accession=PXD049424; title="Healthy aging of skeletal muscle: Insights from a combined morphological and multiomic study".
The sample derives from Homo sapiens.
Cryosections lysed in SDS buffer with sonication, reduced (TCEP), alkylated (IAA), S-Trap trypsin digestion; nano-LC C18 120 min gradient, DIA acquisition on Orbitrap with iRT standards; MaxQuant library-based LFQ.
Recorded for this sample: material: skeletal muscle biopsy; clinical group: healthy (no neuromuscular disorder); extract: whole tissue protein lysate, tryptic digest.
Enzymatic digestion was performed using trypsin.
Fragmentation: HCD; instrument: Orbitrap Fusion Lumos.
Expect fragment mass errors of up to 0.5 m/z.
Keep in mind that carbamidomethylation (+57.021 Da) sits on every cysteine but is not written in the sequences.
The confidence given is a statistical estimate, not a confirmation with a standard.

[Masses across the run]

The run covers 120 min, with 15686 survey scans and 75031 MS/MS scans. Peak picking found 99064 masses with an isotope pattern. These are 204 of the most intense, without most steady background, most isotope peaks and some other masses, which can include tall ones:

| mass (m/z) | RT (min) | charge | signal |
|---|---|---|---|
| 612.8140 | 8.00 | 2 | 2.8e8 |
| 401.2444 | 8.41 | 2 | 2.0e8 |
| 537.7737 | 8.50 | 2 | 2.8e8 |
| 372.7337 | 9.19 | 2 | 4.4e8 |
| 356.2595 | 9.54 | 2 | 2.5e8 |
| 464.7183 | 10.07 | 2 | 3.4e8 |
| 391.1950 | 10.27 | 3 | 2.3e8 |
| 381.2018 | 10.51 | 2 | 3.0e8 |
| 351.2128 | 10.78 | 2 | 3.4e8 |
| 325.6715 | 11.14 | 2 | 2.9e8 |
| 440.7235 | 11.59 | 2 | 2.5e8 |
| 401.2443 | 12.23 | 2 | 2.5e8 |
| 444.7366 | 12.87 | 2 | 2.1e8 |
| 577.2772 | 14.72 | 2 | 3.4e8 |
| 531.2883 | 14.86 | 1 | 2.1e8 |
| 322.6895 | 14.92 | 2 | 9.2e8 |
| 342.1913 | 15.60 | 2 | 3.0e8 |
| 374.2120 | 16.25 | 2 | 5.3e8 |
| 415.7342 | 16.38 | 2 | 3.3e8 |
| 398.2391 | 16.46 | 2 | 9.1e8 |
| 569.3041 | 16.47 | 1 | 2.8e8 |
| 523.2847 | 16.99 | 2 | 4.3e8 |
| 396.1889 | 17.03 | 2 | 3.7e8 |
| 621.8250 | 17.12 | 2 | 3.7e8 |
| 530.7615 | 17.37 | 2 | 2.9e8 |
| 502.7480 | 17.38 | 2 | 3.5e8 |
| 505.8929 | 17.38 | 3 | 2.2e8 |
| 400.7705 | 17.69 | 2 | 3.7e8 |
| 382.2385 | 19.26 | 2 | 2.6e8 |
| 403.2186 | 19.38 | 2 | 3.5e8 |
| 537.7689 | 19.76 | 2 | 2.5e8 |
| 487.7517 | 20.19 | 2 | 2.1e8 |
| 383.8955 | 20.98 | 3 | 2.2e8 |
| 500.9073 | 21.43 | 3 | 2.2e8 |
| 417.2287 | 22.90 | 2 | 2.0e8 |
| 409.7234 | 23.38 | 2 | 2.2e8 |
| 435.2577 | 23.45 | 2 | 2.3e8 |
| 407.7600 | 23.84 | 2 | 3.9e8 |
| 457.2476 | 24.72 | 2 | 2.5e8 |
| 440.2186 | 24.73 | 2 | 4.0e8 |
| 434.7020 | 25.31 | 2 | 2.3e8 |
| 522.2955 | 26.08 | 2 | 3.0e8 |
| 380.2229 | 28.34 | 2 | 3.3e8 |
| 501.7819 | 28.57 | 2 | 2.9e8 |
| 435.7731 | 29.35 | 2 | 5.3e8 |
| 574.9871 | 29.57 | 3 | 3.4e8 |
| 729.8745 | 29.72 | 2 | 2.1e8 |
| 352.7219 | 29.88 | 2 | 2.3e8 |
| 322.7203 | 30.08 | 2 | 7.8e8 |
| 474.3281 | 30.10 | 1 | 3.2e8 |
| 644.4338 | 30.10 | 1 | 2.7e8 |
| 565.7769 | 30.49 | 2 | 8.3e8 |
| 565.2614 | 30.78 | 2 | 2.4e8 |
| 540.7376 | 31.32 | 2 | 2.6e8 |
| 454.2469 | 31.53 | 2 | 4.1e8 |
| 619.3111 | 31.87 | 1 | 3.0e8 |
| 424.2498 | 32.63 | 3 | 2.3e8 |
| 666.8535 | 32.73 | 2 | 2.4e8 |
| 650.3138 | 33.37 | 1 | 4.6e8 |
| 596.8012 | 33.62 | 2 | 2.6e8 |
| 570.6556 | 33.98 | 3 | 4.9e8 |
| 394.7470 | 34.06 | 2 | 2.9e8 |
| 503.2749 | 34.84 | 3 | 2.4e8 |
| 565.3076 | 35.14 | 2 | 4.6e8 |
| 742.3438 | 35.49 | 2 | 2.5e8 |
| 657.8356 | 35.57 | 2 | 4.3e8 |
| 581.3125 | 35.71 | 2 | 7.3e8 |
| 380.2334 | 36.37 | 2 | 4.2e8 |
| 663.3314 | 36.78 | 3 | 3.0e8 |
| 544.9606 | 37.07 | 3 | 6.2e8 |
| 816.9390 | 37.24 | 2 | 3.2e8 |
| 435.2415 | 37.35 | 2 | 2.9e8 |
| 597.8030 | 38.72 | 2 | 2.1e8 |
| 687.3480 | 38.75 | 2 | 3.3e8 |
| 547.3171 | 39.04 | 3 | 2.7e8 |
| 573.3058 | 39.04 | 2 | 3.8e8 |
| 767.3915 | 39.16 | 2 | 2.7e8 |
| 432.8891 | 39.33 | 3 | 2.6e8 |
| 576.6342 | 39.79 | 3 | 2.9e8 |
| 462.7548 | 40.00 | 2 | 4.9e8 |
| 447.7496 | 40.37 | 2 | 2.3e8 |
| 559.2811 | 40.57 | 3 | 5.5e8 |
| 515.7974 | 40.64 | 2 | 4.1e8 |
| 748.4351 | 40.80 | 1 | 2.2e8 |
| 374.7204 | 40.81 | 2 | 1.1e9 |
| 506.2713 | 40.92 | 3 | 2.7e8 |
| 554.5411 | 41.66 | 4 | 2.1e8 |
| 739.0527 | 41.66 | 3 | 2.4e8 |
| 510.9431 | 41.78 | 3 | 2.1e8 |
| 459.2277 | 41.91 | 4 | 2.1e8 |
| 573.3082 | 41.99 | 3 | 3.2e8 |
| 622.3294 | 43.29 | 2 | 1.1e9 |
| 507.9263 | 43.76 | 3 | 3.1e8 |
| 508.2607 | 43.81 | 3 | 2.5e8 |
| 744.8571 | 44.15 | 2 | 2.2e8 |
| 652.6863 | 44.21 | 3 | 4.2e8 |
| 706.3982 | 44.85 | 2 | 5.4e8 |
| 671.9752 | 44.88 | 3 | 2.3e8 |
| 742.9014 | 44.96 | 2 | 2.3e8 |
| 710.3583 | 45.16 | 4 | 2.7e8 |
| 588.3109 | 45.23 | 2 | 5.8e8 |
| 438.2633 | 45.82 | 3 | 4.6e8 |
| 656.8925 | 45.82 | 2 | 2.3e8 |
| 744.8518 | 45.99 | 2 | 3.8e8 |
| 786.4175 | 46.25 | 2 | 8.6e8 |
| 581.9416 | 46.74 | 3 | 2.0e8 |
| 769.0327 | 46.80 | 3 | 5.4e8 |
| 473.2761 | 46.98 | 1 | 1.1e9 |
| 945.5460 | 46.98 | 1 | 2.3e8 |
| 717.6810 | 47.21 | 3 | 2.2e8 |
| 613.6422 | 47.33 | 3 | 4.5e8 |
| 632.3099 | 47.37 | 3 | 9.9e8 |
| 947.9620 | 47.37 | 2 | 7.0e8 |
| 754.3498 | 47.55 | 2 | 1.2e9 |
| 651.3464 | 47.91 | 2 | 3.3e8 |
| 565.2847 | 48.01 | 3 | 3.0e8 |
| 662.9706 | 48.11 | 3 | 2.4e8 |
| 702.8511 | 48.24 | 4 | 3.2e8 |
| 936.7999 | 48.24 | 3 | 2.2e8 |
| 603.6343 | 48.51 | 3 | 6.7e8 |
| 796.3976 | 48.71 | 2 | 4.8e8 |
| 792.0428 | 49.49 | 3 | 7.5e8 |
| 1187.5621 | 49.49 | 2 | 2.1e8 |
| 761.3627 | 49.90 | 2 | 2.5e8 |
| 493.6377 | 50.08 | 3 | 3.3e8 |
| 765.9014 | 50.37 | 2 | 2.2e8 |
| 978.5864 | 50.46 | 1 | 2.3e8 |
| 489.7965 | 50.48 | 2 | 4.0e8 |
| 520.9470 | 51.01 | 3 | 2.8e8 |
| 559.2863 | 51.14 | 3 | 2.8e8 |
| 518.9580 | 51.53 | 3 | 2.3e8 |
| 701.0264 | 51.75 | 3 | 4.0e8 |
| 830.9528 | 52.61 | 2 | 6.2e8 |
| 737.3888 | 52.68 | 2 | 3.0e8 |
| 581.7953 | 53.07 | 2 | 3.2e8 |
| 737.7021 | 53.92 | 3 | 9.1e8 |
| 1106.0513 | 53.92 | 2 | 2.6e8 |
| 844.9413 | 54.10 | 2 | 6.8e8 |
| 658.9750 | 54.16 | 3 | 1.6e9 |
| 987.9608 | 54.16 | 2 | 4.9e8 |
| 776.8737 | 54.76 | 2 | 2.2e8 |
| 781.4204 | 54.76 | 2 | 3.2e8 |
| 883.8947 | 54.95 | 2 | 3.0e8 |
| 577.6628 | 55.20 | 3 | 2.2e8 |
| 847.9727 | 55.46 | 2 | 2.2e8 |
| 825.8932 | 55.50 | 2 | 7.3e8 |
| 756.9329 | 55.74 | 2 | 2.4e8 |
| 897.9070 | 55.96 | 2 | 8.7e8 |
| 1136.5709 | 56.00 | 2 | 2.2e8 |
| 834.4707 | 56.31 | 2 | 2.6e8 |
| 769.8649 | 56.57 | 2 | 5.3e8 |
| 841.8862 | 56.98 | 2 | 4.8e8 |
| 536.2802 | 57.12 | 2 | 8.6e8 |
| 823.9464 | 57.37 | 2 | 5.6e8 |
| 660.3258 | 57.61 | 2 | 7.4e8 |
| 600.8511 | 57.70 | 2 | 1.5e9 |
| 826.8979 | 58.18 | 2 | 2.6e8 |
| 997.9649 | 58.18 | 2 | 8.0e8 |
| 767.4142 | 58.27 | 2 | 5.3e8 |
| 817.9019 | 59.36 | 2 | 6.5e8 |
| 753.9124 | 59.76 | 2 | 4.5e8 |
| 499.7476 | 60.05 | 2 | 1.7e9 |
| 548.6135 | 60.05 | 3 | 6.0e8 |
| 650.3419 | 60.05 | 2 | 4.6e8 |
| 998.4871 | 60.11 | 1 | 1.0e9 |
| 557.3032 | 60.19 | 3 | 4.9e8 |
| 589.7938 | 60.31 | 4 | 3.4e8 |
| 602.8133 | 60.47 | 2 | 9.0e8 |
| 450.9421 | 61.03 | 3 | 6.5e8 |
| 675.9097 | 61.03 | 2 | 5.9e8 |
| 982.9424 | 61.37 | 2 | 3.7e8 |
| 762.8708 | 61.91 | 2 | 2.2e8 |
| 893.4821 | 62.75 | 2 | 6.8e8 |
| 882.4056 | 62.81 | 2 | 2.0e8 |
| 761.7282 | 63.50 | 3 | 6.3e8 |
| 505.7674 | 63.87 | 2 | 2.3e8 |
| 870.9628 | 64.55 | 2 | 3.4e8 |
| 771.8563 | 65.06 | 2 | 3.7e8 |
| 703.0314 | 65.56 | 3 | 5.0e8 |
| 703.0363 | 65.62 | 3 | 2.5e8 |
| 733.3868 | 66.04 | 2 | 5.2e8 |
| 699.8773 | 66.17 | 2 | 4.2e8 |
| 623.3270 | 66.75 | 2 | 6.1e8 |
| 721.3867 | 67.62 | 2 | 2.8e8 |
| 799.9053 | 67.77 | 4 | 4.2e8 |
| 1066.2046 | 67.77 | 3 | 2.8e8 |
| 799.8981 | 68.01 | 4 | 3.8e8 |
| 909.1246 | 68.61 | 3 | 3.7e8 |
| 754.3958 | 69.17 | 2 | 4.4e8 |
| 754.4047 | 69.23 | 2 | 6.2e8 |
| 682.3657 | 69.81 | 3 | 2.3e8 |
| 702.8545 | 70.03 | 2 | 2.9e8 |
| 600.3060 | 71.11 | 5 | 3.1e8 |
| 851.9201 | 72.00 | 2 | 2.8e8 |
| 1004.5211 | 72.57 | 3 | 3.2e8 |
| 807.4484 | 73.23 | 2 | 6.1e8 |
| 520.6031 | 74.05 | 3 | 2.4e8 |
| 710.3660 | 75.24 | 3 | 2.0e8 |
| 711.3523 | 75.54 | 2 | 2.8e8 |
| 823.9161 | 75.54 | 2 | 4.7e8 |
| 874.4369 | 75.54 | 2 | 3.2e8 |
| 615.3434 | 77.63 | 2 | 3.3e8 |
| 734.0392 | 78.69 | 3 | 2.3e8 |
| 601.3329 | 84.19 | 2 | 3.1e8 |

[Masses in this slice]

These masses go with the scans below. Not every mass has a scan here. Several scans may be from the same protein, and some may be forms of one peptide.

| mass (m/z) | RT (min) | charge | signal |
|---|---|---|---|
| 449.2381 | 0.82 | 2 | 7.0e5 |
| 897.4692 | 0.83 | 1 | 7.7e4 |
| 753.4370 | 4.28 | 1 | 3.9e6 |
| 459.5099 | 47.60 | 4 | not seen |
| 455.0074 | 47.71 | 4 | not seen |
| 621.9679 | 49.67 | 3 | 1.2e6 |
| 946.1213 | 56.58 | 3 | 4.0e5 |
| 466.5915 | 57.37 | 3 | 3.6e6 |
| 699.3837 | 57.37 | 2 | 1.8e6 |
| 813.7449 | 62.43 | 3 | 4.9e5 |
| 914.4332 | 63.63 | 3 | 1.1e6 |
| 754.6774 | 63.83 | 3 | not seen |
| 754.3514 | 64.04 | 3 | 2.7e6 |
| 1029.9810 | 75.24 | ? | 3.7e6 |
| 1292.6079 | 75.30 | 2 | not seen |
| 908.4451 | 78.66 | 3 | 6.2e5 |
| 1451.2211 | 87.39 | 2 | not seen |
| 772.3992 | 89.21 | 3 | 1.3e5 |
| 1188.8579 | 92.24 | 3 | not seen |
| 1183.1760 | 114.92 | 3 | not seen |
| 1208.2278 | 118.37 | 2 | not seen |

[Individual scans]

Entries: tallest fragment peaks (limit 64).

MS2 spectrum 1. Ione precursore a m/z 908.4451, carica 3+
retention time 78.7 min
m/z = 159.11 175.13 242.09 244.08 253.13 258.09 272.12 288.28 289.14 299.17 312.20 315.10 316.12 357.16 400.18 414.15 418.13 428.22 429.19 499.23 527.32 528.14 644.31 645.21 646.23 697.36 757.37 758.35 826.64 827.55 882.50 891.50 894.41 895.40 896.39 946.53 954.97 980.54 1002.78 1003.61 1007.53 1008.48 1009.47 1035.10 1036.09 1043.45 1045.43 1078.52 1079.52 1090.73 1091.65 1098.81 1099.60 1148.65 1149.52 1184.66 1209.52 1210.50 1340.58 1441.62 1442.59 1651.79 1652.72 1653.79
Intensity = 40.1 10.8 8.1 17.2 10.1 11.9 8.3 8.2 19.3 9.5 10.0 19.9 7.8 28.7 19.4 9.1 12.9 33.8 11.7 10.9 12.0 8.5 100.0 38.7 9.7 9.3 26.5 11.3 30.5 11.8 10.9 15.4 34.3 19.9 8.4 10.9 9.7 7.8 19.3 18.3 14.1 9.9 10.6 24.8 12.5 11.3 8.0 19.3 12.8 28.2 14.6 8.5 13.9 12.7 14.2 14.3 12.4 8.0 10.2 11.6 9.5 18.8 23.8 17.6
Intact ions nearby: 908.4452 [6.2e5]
Leading candidate: LGWAVQCQEPLTMMALHIPEENR
Conf.: 0.99
From: Ryanodine receptor 1 (RYR1, P21817)
Peak assignments:
imm. W 159.11
y1 175.13
y2-NH3 272.12
y2 289.14
b3 357.16
y3-H2O or a4 400.18
y3 418.13
b4 428.22
b4 iso1 429.19
a5 499.23
b5 527.32
y5 644.31
y5 iso1 645.21
y6 757.37
y6 iso1 758.35
y14++ 826.64
y7 894.41
y7 iso1 895.40
y16++ 954.97
y8 1007.53
y8 iso1 1008.48
y17++ 1035.10
y9 1078.52
y9 iso1 1079.52
y19++ 1148.65
y10 1209.52
y10 iso1 1210.50
y11 1340.58
y12 1441.62
y12 iso1 1442.59
y14 1651.79
y14 iso1 1652.72

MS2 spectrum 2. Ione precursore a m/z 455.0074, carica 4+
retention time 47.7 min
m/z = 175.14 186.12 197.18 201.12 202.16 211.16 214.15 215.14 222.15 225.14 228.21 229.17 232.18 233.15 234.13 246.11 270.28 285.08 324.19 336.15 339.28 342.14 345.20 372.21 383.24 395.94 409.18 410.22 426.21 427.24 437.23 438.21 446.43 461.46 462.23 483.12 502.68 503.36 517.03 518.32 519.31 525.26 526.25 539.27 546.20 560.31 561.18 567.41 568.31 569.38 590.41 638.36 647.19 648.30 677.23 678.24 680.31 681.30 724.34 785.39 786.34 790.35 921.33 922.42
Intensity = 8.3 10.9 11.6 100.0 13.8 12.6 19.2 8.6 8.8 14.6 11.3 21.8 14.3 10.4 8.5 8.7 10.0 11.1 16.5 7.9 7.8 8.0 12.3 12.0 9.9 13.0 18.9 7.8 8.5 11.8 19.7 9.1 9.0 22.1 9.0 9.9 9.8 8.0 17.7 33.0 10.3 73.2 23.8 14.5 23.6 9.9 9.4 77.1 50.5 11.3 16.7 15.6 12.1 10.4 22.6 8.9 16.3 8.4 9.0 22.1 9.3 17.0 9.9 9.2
Leading candidate: ARPELLQSHFIPT[Dehydrated]IGR
Conf.: 0.85
Alternative assignments: other (0.15)
From: Ryanodine receptor 1 (RYR1, P21817)
Peak assignments:
y1 175.14
y2 232.18
y3 345.20
b9++ 517.03
y5 525.26
y5 iso1 526.25
a5 539.27
b5 567.41
b10++ 590.41
y6 638.36
b6 680.31
b6 iso1 681.30
y7 785.39
y7 iso1 786.34

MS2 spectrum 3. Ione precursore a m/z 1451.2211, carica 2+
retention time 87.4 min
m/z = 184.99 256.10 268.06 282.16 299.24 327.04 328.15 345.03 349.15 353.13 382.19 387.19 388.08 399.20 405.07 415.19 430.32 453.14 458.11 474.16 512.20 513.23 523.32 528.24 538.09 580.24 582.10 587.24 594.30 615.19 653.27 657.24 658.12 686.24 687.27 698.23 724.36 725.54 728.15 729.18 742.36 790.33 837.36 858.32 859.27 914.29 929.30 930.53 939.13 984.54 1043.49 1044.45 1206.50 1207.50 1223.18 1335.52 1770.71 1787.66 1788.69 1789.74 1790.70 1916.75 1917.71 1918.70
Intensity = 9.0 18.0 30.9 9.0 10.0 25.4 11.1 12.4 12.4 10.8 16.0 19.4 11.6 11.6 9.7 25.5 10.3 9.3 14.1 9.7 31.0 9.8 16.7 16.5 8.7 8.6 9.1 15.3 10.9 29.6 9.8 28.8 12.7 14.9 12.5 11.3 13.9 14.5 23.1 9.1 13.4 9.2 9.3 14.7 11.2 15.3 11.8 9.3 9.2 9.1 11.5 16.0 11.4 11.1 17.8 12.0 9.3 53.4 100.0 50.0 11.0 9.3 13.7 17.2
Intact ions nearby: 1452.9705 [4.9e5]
Leading candidate: LAAAMPVAFLEPQLNEYNACSVYTTK
Conf.: 0.90
From: Ryanodine receptor 1 (RYR1, P21817)
Peak assignments:
b2 184.99
b3 256.10
a4 299.24
b4 327.04
y3 349.15
a5 430.32
b5 458.11
y4 512.20
y4 iso1 513.23
y5-NH3 594.30
y6 698.23
b8 725.54
y7 858.32
y8 929.30
y9 1043.49
y10 1206.50
y11 1335.52
y15-NH3 1770.71
y15 1787.66
y16 1916.75
y16 iso1 1917.71

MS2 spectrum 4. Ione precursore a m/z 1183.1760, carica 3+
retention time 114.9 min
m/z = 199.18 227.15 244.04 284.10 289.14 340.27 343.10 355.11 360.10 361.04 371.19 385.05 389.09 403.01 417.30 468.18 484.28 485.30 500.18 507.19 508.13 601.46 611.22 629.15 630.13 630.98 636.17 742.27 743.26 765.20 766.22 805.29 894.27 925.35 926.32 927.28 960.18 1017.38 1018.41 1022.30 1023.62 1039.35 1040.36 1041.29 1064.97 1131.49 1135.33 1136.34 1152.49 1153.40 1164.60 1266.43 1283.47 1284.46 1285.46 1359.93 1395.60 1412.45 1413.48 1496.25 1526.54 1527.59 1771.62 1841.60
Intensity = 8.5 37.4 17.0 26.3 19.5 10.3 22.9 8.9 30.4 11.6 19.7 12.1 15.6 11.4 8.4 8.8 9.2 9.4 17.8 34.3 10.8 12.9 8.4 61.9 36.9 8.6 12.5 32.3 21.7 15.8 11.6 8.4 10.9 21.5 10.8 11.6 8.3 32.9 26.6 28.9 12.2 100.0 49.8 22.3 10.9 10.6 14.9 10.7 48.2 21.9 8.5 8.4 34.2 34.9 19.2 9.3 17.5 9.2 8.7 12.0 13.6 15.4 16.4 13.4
Leading candidate: [Gln->pyro-Glu]-QFSGPEIQFLLSCSEADENEMINCEEFANR
Conf.: 0.99
From: Ryanodine receptor 1 (RYR1, P21817)
Peak assignments:
y2 289.14
y3-NH3 343.10
y3 360.10
b4-H2O 385.05
b4 403.01
b5 500.18
y4 507.19
y4 iso1 508.13
b6-H2O 611.22
b6 629.15
y5 636.17
b7 742.27
y6 765.20
y7 925.35
y7 iso1 926.32
b9 1017.38
b9 iso1 1018.41
y8-NH3 1022.30
y8 1039.35
y8 iso1 1040.36
y9-NH3 1135.33
y9-NH3 iso1 1136.34
y9 1152.49
y9 iso1 1153.40
y10-NH3 or y21++ 1266.43
y10 1283.47
y11 1412.45
y11 iso1 1413.48
y12 1526.54
y12 iso1 1527.59
y15 1841.60

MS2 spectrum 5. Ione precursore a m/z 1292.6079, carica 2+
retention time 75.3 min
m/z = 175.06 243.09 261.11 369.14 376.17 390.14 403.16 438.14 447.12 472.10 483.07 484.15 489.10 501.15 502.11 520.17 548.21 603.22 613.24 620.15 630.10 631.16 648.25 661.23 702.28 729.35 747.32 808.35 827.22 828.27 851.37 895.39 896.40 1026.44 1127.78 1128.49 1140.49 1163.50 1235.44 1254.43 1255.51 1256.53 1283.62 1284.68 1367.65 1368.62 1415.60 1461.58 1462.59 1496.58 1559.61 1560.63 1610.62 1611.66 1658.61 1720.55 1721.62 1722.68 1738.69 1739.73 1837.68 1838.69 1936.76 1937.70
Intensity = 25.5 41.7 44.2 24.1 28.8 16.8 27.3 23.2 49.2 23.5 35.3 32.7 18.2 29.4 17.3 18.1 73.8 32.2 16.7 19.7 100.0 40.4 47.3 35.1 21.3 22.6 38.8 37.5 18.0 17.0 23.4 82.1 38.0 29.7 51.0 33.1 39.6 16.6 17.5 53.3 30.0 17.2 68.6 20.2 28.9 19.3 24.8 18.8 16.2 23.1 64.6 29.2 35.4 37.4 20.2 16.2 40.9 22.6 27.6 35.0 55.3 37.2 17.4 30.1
Leading candidate: EEQNFVVQNEINNMSFLTADNK
Conf.: 0.99
From: Ryanodine receptor 1 (RYR1, P21817)
Peak assignments:
y2-H2O 243.09
y2 261.11
b3-H2O 369.14
y3 376.17
y4 447.12
b4-H2O 483.07
b4 501.15
y5 548.21
a5 620.15
b5-H2O 630.10
b5-H2O iso1 631.16
b5 648.25
y6 661.23
b6-H2O 729.35
b6 747.32
y7 808.35
y8 895.39
y8 iso1 896.40
y9 1026.44
y10 1140.49
y20++ 1163.50
y11 1254.43
y11 iso1 1255.51
parent-H2O++ 1283.62
y12 1367.65
y12 iso1 1368.62
y13 1496.58
y14 1610.62
y14 iso1 1611.66
y15 1738.69
y15 iso1 1739.73
y16 1837.68
y16 iso1 1838.69
y17 1936.76

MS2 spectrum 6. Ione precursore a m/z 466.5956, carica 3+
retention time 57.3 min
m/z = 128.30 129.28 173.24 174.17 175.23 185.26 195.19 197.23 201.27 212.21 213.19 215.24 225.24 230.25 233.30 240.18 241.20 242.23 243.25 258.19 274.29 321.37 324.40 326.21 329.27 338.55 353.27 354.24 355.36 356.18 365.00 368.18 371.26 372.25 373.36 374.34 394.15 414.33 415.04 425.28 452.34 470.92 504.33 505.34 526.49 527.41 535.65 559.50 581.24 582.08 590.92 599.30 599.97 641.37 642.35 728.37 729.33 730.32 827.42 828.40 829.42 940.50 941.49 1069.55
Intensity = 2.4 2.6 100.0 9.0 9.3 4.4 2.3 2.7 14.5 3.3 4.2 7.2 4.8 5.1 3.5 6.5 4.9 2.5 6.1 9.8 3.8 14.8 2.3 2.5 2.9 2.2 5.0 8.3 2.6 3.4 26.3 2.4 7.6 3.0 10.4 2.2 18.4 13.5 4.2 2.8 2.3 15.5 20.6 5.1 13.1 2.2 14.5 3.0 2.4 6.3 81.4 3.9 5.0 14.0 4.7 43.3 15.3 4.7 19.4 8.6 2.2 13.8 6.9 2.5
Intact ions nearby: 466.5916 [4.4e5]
Leading candidate: SLQELVSHMVVR
Conf.: 0.90
From: Ryanodine receptor 1 (RYR1, P21817)
Peak assignments:
a2 173.24
y1 175.23
b2 201.27
y2 274.29
y5++ 321.37
b3 329.27
y6++ 365.00
y3 373.36
y3 iso1 374.34
y7++ 414.33
y8++ 470.92
y4 504.33
y4 iso1 505.34
y9-H2O++ 526.49
y9++ 535.65
y10++ 599.30
y5 641.37
y5 iso1 642.35
y6 728.37
y6 iso1 729.33
y7 827.42
y7 iso1 828.40
y8 940.50
y8 iso1 941.49
y9 1069.55

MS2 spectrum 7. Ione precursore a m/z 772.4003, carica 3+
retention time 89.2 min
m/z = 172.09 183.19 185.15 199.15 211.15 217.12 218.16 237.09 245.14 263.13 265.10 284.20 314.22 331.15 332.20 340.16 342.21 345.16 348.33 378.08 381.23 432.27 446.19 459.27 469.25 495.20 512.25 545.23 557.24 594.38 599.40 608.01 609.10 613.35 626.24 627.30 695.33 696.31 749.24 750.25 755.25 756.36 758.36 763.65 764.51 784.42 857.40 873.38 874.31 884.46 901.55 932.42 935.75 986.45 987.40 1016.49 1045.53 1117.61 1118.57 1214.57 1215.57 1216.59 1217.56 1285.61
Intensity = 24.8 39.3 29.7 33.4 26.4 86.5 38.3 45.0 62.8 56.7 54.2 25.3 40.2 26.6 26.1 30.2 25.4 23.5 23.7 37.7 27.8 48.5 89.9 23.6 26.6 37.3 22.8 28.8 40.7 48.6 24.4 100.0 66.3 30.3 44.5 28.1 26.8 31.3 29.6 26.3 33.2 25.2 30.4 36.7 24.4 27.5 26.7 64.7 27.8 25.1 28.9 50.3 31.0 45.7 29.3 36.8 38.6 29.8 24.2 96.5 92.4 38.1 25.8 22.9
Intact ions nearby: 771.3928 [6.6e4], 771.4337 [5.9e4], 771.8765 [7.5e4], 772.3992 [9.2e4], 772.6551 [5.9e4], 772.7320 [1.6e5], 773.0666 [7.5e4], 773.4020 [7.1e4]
Leading candidate: MLPIGLNMCAPTDQDLITLAK
Conf.: 0.99
From: Ryanodine receptor 1 (RYR1, P21817)
Peak assignments:
a2 217.12
y2 218.16
b2 245.14
a3 314.22
y3 331.15
b3 342.21
y4 432.27
b5 512.25
y5 545.23
y11++ 608.01
y8-NH3 884.46
y8 901.55
y9 1016.49
y10 1117.61
y10 iso1 1118.57
y11 1214.57
y11 iso1 1215.57
y12 1285.61

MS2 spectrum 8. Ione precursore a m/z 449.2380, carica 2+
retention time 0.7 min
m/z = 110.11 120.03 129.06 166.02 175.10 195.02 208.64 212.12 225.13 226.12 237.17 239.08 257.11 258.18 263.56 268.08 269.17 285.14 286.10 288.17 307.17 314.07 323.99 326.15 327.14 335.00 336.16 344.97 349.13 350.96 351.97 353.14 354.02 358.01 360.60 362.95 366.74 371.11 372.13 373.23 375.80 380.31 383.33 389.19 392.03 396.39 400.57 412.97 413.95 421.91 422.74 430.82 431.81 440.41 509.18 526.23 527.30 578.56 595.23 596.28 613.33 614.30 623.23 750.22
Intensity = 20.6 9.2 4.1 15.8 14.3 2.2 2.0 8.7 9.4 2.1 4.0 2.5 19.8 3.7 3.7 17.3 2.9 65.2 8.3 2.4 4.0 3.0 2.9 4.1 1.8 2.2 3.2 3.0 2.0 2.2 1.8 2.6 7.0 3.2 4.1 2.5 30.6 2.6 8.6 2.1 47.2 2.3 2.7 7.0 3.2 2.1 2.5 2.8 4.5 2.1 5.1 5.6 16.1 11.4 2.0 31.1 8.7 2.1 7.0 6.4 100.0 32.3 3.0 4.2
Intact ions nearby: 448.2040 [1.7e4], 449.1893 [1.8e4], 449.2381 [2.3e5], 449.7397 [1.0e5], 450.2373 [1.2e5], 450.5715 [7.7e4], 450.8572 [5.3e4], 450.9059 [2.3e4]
Leading candidate: FHSHTLR
Conf.: 0.99
From: Ryanodine receptor 1 (RYR1, P21817)
Peak assignments:
imm. H 110.11
y1 175.10
a2 257.11
b2-NH3 268.08
b2 285.14
y2 288.17
y5++ 307.17
y6-H2O++ 366.74
b3 372.13
b3 iso1 373.23
y6++ 375.80
y3 389.19
parent-H2O++ 440.41
b4 509.18
y4 526.23
y4 iso1 527.30
y5-H2O 595.23
y5 613.33
y5 iso1 614.30

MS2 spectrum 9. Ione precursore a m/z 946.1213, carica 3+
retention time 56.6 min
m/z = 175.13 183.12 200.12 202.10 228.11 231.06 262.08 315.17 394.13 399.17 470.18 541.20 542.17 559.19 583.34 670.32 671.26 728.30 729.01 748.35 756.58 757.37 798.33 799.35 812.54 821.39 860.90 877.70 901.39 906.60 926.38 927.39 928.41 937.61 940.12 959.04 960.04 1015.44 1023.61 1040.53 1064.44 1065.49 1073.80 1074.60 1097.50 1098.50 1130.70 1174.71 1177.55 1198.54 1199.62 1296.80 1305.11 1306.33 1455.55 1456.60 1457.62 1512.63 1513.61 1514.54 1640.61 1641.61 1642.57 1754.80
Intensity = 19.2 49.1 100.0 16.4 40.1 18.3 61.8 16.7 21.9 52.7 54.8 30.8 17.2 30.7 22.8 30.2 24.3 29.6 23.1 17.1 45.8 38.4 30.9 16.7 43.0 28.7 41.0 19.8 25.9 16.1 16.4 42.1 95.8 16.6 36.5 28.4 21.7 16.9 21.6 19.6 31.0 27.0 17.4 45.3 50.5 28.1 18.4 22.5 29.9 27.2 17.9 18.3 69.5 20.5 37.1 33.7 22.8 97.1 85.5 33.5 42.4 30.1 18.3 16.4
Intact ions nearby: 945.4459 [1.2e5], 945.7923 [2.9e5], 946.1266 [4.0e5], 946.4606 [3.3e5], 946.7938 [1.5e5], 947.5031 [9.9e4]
Leading candidate: QVFNSLTEYIQGPCTGNQQSLAHSR at M+1
Conf.: 0.75
Alternative assignments: QVFNSLTEYIQ[Deamidated]GPCTGNQQSLAHSR (0.05); other (0.20)
Either deamidation, or the instrument picked a heavier isotope.
From: Ryanodine receptor 1 (RYR1, P21817), if the peptide is right
Peak assignments, taking the likeliest candidate:
y1 175.13
a2 200.12
b2 228.11
y2 262.08
y3 399.17
y4 470.18
b5-NH3 559.19
y5 583.34
y6 670.32
y13++ 728.30
y14++ 756.58
y7 798.33
y7 iso1 799.35
b15-H2O++ 860.90
y16++ 877.70
b8-H2O 901.39
y8 926.38
y17++ 959.04
y18++ 1023.61
y9 1040.53
b9-H2O 1064.44
y19++ 1073.80
y10 1097.50
y10 iso1 1098.50
y20++ 1130.70
b10-H2O 1177.55
y11 1198.54
y11 iso1 1199.62
y23++ 1305.11
y13 1455.55
y13 iso1 1456.60
y14 1512.63
y14 iso1 1513.61
y15 1640.61
y15 iso1 1641.61

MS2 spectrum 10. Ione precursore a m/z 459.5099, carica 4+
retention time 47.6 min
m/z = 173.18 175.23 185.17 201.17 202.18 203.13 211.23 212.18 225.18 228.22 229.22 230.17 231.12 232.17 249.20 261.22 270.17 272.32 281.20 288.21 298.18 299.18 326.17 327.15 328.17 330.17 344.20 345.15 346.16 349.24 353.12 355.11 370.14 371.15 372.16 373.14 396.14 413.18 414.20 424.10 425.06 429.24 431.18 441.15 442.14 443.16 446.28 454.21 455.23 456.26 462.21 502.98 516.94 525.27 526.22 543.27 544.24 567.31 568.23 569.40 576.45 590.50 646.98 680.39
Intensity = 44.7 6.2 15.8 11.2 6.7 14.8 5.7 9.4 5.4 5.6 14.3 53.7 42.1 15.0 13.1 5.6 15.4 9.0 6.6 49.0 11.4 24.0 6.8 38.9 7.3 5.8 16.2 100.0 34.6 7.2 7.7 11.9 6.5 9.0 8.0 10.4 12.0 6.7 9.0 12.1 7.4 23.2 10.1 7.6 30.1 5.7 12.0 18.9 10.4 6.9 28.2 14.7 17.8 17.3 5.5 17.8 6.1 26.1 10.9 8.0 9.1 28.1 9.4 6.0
Relative to scan 2, the neutral mass is about 18.01 Da heavier. Shared peaks include that scan's b5, b6, b9++, b10++, y1 and y3. Moved by the same mass: that scan's y5 to 543.27.
Leading candidate: ARPELLQSHFIPTIGR
Conf.: 0.90
From: Ryanodine receptor 1 (RYR1, P21817)
Peak assignments:
y3++ 173.18
y1 175.23
y5++ 272.32
y3-H2O 327.15
y3 345.15
y4-NH3 429.24
y4 446.28
b4 454.21
b9++ 516.94
y5-H2O 525.27
y5-H2O iso1 526.22
y5 543.27
y5 iso1 544.24
b5 567.31
b5 iso1 568.23
b10++ 590.50
b11++ 646.98
b6 680.39

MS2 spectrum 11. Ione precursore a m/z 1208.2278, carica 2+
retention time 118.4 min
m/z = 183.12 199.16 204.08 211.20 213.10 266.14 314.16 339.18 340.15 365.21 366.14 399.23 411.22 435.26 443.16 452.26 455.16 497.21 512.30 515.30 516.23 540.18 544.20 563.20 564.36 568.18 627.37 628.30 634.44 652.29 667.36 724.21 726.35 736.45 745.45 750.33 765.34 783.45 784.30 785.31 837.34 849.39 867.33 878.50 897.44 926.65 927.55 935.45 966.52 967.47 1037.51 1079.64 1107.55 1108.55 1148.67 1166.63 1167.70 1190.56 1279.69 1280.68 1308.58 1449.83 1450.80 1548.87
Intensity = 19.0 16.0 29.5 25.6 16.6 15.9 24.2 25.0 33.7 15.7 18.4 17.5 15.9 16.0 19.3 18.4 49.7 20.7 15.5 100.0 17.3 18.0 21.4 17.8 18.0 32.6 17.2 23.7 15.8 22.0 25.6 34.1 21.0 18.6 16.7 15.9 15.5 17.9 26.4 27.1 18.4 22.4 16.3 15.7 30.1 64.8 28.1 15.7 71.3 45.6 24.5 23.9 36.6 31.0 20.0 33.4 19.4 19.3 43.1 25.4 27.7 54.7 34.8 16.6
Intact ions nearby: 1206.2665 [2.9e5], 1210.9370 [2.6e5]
Leading candidate: SLVPLEDLVGIISLPLQIPTLGK
Conf.: 0.90
From: Ryanodine receptor 1 (RYR1, P21817)
Peak assignments:
b2-H2O 183.12
y2 204.08
y5-H2O 497.21
y5 515.30
y5 iso1 516.23
y6 628.30
a7 726.35
b7-H2O 736.45
b8-H2O 849.39
b8 867.33
y9 or b9 966.52
y10 1079.64
y11-H2O 1148.67
y11 1166.63
y11 iso1 1167.70
y12 1279.69
y12 iso1 1280.68
y14 1449.83
y14 iso1 1450.80
y15 1548.87

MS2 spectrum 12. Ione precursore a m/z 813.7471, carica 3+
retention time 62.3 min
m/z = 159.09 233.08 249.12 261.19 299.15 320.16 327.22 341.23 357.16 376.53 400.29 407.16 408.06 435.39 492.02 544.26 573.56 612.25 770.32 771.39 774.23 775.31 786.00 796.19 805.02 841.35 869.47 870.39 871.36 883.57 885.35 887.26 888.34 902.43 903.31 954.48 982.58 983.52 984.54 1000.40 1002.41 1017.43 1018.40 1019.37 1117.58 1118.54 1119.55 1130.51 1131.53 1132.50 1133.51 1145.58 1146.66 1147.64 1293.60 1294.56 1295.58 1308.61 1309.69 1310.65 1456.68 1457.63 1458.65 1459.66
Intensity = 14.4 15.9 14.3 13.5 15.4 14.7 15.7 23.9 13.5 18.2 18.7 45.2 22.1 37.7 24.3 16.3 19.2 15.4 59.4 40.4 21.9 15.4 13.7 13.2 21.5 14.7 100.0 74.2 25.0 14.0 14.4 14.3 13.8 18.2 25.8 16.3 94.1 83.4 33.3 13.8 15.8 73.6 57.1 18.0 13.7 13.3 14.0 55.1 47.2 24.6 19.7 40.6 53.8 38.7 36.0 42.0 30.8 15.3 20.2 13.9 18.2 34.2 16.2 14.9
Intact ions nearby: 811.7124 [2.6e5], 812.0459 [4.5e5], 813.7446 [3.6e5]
Leading candidate: RVQEVSAVLYYLDQTEHPYK at M+1
Conf.: 0.80
Alternative assignments: RVQEVSAVLYYLDQ[Deamidated]TEHPYK (0.05)
Either deamidation, or the instrument picked a heavier isotope.
From: Ryanodine receptor 1 (RYR1, P21817)
Peak assignments, taking the likeliest candidate:
y3 407.16
b8++ 435.39
b9++ 492.02
y4 544.26
b10++ 573.56
b5 612.25
b7 770.32
y6 774.23
b8 869.47
b15++ 883.57
y7-NH3 885.35
y7 902.43
y16-H2O++ or a9 954.48
b9 982.58
y8-NH3 1000.40
y8 1017.43
y8 iso1 1018.40
y9 1130.51
y9 iso1 1131.53
b10 1145.58
b19++ 1146.66
y10 1293.60
b11 1308.61
y11 1456.68

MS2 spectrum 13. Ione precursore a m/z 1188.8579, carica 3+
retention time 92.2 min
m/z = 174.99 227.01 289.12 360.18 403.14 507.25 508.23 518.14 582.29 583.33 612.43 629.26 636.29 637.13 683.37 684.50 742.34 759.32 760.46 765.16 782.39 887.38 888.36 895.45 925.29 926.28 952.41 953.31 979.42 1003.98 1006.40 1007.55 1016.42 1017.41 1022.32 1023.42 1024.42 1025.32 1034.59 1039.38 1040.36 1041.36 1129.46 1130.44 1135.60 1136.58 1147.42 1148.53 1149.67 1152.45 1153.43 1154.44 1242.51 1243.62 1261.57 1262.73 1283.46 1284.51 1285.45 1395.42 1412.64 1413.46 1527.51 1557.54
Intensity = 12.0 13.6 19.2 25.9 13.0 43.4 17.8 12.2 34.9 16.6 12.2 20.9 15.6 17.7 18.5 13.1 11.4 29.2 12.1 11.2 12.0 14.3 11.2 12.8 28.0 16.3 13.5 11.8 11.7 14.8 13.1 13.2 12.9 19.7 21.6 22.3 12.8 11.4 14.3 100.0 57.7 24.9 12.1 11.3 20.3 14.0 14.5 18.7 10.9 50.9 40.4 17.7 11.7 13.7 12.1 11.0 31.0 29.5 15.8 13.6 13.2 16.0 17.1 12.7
Relative to scan 4, this peptide measures about 17.05 Da heavier. Shared peaks include that scan's y3, y4, y5, y7, y8, y9, y10 and y11. Moved by the same mass: scan 4's b7 to 759.32, b9 to 1034.59.
Leading candidate: QFSGPEIQFLLSCSEADENEMINCEEFANR
Conf.: 0.90
From: Ryanodine receptor 1 (RYR1, P21817)
Peak assignments:
y1 174.99
y2 289.12
y3 360.18
b4-NH3 403.14
y4 507.25
y4 iso1 508.23
b6-NH3 629.26
y5 636.29
b7-NH3 742.34
b7 759.32
b7 iso1 760.46
b8 887.38
y7 925.29
y7 iso1 926.28
b9-H2O 1016.42
b9-NH3 1017.41
y8-NH3 1022.32
b9 1034.59
y8 1039.38
y8 iso1 1040.36
b10-H2O 1129.46
b10 1147.42
y9 1152.45
y9 iso1 1153.43
b11-H2O 1242.51
b11-NH3 1243.62
y10 1283.46
y10 iso1 1284.51
y11 1412.64

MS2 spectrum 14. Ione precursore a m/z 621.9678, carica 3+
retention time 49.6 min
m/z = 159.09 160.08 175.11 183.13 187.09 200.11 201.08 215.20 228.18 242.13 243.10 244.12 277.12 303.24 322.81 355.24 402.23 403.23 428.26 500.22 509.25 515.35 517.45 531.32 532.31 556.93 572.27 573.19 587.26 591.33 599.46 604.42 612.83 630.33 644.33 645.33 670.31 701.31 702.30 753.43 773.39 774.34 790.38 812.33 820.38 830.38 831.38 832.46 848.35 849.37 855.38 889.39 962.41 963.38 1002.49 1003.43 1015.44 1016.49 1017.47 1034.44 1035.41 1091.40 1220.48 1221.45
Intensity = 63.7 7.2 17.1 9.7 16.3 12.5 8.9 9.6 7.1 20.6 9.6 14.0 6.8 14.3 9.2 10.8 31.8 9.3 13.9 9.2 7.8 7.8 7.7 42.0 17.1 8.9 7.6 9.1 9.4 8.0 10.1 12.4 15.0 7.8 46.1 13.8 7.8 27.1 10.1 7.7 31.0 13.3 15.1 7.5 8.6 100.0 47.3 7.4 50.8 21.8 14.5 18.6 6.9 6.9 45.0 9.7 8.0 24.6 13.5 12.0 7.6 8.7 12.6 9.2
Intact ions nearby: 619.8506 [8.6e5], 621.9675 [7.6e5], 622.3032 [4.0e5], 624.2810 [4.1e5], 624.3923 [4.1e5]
Leading candidate: KEEAGGEFWGELEVQR
Conf.: 0.99
From: Ryanodine receptor 1 (RYR1, P21817)
Peak assignments:
imm. W 159.09
y1 175.11
y2 303.24
y5++ 322.81
y3 402.23
y3 iso1 403.23
b5 515.35
y4 531.32
y4 iso1 532.31
b6 572.27
y5 644.33
y5 iso1 645.33
b7 701.31
b7 iso1 702.30
y6 773.39
y6 iso1 774.34
y7-H2O 812.33
y7 830.38
y7 iso1 831.38
b8 848.35
b8 iso1 849.37
y8 1016.49
y8 iso1 1017.47
b9 1034.44
b9 iso1 1035.41
b10 1091.40
b11 1220.48
b11 iso1 1221.45

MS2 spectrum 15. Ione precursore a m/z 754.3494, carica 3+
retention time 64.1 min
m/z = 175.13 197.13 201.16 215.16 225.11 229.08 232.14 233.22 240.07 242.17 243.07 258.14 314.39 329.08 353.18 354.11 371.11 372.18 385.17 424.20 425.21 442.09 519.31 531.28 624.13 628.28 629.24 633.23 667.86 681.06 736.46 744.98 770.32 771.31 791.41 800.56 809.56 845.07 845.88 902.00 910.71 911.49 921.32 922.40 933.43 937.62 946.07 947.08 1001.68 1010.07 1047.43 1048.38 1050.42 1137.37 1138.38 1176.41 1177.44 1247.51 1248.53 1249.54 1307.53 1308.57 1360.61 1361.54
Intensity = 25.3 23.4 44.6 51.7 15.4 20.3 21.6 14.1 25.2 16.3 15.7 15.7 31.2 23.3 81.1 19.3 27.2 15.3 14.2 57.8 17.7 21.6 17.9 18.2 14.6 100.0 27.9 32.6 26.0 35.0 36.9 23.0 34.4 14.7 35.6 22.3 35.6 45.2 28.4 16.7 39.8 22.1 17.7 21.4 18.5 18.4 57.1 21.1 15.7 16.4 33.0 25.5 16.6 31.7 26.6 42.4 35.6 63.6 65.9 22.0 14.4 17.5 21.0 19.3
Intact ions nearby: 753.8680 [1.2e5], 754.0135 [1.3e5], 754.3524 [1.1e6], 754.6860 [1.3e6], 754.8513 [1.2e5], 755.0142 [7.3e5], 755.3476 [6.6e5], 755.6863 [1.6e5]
Leading candidate: ELQAMAEQLAENYHNTWGR
Conf.: 0.99
From: Ryanodine receptor 1 (RYR1, P21817)
Peak assignments:
y1 175.13
a2 215.16
b2-H2O 225.11
y2 232.14
b3-H2O 353.18
b3 371.11
b4-H2O 424.20
b4-H2O iso1 425.21
b4 442.09
y4 519.31
y10++ 624.13
y5 633.23
y11++ 681.06
y12++ 744.98
y6 770.32
y6 iso1 771.31
y13++ 809.56
y14++ 845.07
y15++ 910.71
b16++ 922.40
y7 933.43
y16++ 946.07
y17++ 1010.07
y8 1047.43
y8 iso1 1048.38
y9 1176.41
y9 iso1 1177.44
y10 1247.51
y11 1360.61
y11 iso1 1361.54

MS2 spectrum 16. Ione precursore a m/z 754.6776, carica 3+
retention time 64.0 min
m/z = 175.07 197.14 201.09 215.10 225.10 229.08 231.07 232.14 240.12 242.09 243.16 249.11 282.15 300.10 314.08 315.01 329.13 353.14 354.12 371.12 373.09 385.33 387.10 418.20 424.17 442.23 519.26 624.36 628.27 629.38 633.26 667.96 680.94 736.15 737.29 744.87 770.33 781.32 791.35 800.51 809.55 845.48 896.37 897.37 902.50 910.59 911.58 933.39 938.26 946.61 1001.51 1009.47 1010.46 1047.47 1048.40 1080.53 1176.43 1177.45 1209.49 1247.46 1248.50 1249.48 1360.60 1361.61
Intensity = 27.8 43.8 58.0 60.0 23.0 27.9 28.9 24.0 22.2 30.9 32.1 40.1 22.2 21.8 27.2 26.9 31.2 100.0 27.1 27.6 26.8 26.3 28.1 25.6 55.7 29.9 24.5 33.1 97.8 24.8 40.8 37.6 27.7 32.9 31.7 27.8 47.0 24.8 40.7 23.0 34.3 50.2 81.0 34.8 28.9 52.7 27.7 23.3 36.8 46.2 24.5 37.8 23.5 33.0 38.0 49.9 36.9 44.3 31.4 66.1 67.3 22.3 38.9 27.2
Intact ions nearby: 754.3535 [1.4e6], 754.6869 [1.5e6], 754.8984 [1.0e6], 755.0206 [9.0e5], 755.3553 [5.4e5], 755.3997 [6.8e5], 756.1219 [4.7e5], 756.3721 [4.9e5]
Compared with scan 15, this peptide measures about 0.98 Da heavier. The peaks in common include that scan's y7, y8, y9, y10, y10++, y11, y11++ and y14++.
Leading candidate: ELQAMAEQ[Deamidated]LAENYHNTWGR
Conf.: 0.70
Alternative assignments: ELQAMAEQLAEN[Deamidated]YHNTWGR (0.15); other (0.15)
Same sequence; the site is what is uncertain.
From: Ryanodine receptor 1 (RYR1, P21817)
Peak assignments, taking the likeliest candidate:
y1 175.07
a2 215.10
b2-H2O 225.10
y2 232.14
b2 243.16
b3-H2O 353.14
b3 371.12
y3 418.20
b4-H2O 424.17
b4 442.23
y4 519.26
y10++ 624.36
y5 633.26
y11++ 680.94
y6 770.33
y14++ 845.48
y7 933.39
y16++ 946.61
y17-H2O++ 1001.51
y8 1047.47
y9 1176.43
y10 1247.46
y11 1360.60
y11 iso1 1361.61

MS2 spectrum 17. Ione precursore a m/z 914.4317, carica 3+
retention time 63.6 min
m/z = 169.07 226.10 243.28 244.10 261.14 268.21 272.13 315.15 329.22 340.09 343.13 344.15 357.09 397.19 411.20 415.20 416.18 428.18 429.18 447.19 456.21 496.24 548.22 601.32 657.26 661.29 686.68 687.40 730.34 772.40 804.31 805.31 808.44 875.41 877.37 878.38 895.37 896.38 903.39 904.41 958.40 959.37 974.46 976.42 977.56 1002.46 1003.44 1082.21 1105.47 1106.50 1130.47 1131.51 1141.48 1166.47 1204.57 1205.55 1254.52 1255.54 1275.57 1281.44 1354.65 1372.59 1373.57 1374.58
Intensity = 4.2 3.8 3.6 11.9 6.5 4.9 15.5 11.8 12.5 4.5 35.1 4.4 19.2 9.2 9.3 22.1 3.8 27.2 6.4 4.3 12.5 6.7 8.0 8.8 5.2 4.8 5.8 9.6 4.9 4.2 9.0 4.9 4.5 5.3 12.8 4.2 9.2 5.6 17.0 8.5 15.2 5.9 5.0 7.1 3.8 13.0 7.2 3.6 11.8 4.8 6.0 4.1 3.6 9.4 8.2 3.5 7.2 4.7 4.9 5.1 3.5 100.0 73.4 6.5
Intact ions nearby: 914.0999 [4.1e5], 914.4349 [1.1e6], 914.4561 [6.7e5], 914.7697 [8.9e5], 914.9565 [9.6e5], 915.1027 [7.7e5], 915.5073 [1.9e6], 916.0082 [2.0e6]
Relative to scan 5, this peptide measures about 157.07 Da heavier. Shared peaks include that scan's y2, y4, y5, y6, y7 and y8.
Leading candidate: REEQNFVVQNEINN[Deamidated]MSFLTADNK
Conf.: 0.70
Alternative assignments: REEQNFVVQNEIN[Deamidated]NMSFLTADNK (0.20); other (0.10)
Same sequence; the site is what is uncertain.
From: Ryanodine receptor 1 (RYR1, P21817)
Peak assignments, taking the likeliest candidate:
y2-NH3 244.10
y2 261.14
b4++ 272.13
b5++ 329.22
b3-H2O 397.19
b3 415.20
b3 iso1 416.18
y4 447.19
y5 548.22
b5 657.26
y6 661.29
b11++ 687.40
b6 804.31
b6 iso1 805.31
y7 808.44
a7 875.41
y8-H2O 877.37
y8 895.37
y8 iso1 896.38
b7 903.39
b7 iso1 904.41
b16-H2O++ 958.40
a8 974.46
b8 1002.46
b8 iso1 1003.44
b9 1130.47
b9 iso1 1131.51
y10 1141.48

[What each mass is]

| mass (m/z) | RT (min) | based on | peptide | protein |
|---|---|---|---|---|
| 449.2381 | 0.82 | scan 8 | FHSHTLR | RYR1 |
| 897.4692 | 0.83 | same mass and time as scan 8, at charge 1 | FHSHTLR | RYR1 |
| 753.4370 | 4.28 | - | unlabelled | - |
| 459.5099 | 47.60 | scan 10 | ARPELLQSHFIPTIGR | RYR1 |
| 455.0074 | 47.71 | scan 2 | ARPELLQSHFIPT[Dehydrated]IGR | RYR1 |
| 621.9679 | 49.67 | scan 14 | KEEAGGEFWGELEVQR | RYR1 |
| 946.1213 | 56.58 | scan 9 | QVFNSLTEYIQGPCTGNQQSLAHSR at M+1 (uncertain) | RYR1, if the peptide is right |
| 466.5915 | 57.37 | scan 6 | SLQELVSHMVVR | RYR1 |
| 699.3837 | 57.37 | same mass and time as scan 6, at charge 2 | SLQELVSHMVVR | RYR1 |
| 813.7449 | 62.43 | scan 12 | RVQEVSAVLYYLDQTEHPYK at M+1 (uncertain) | RYR1 |
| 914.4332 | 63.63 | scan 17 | REEQNFVVQNEINN[Deamidated]MSFLTADNK (site uncertain) | RYR1 |
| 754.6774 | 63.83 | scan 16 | ELQAMAEQ[Deamidated]LAENYHNTWGR (site uncertain) | RYR1 |
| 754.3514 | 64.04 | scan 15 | ELQAMAEQLAENYHNTWGR | RYR1 |
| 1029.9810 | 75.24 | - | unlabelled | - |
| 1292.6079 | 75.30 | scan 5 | EEQNFVVQNEINNMSFLTADNK | RYR1 |
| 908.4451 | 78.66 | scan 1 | LGWAVQCQEPLTMMALHIPEENR | RYR1 |
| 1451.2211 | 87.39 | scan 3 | LAAAMPVAFLEPQLNEYNACSVYTTK | RYR1 |
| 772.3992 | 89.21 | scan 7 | MLPIGLNMCAPTDQDLITLAK | RYR1 |
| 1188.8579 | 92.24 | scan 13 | QFSGPEIQFLLSCSEADENEMINCEEFANR | RYR1 |
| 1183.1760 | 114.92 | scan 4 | [Gln->pyro-Glu]-QFSGPEIQFLLSCSEADENEMINCEEFANR | RYR1 |
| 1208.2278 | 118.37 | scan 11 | SLVPLEDLVGIISLPLQIPTLGK | RYR1 |

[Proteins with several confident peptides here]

- Scans 1, 2, 3, 4, 5, 6, 7, 8, 10, 11, 12, 13, 14, 15, 16 and 17: 13 peptides of Ryanodine receptor 1 (RYR1, P21817). These scans cover residues 1623-1645, 1661-1667, 2093-2104, 2459-2481, 2870-2888, 3197-3222, 3349-3364, 3453-3475, 3517-3537, 3595-3614, 4101-4130 and 4534-4549 of its 5038 residues. Scan 9 may belong here too.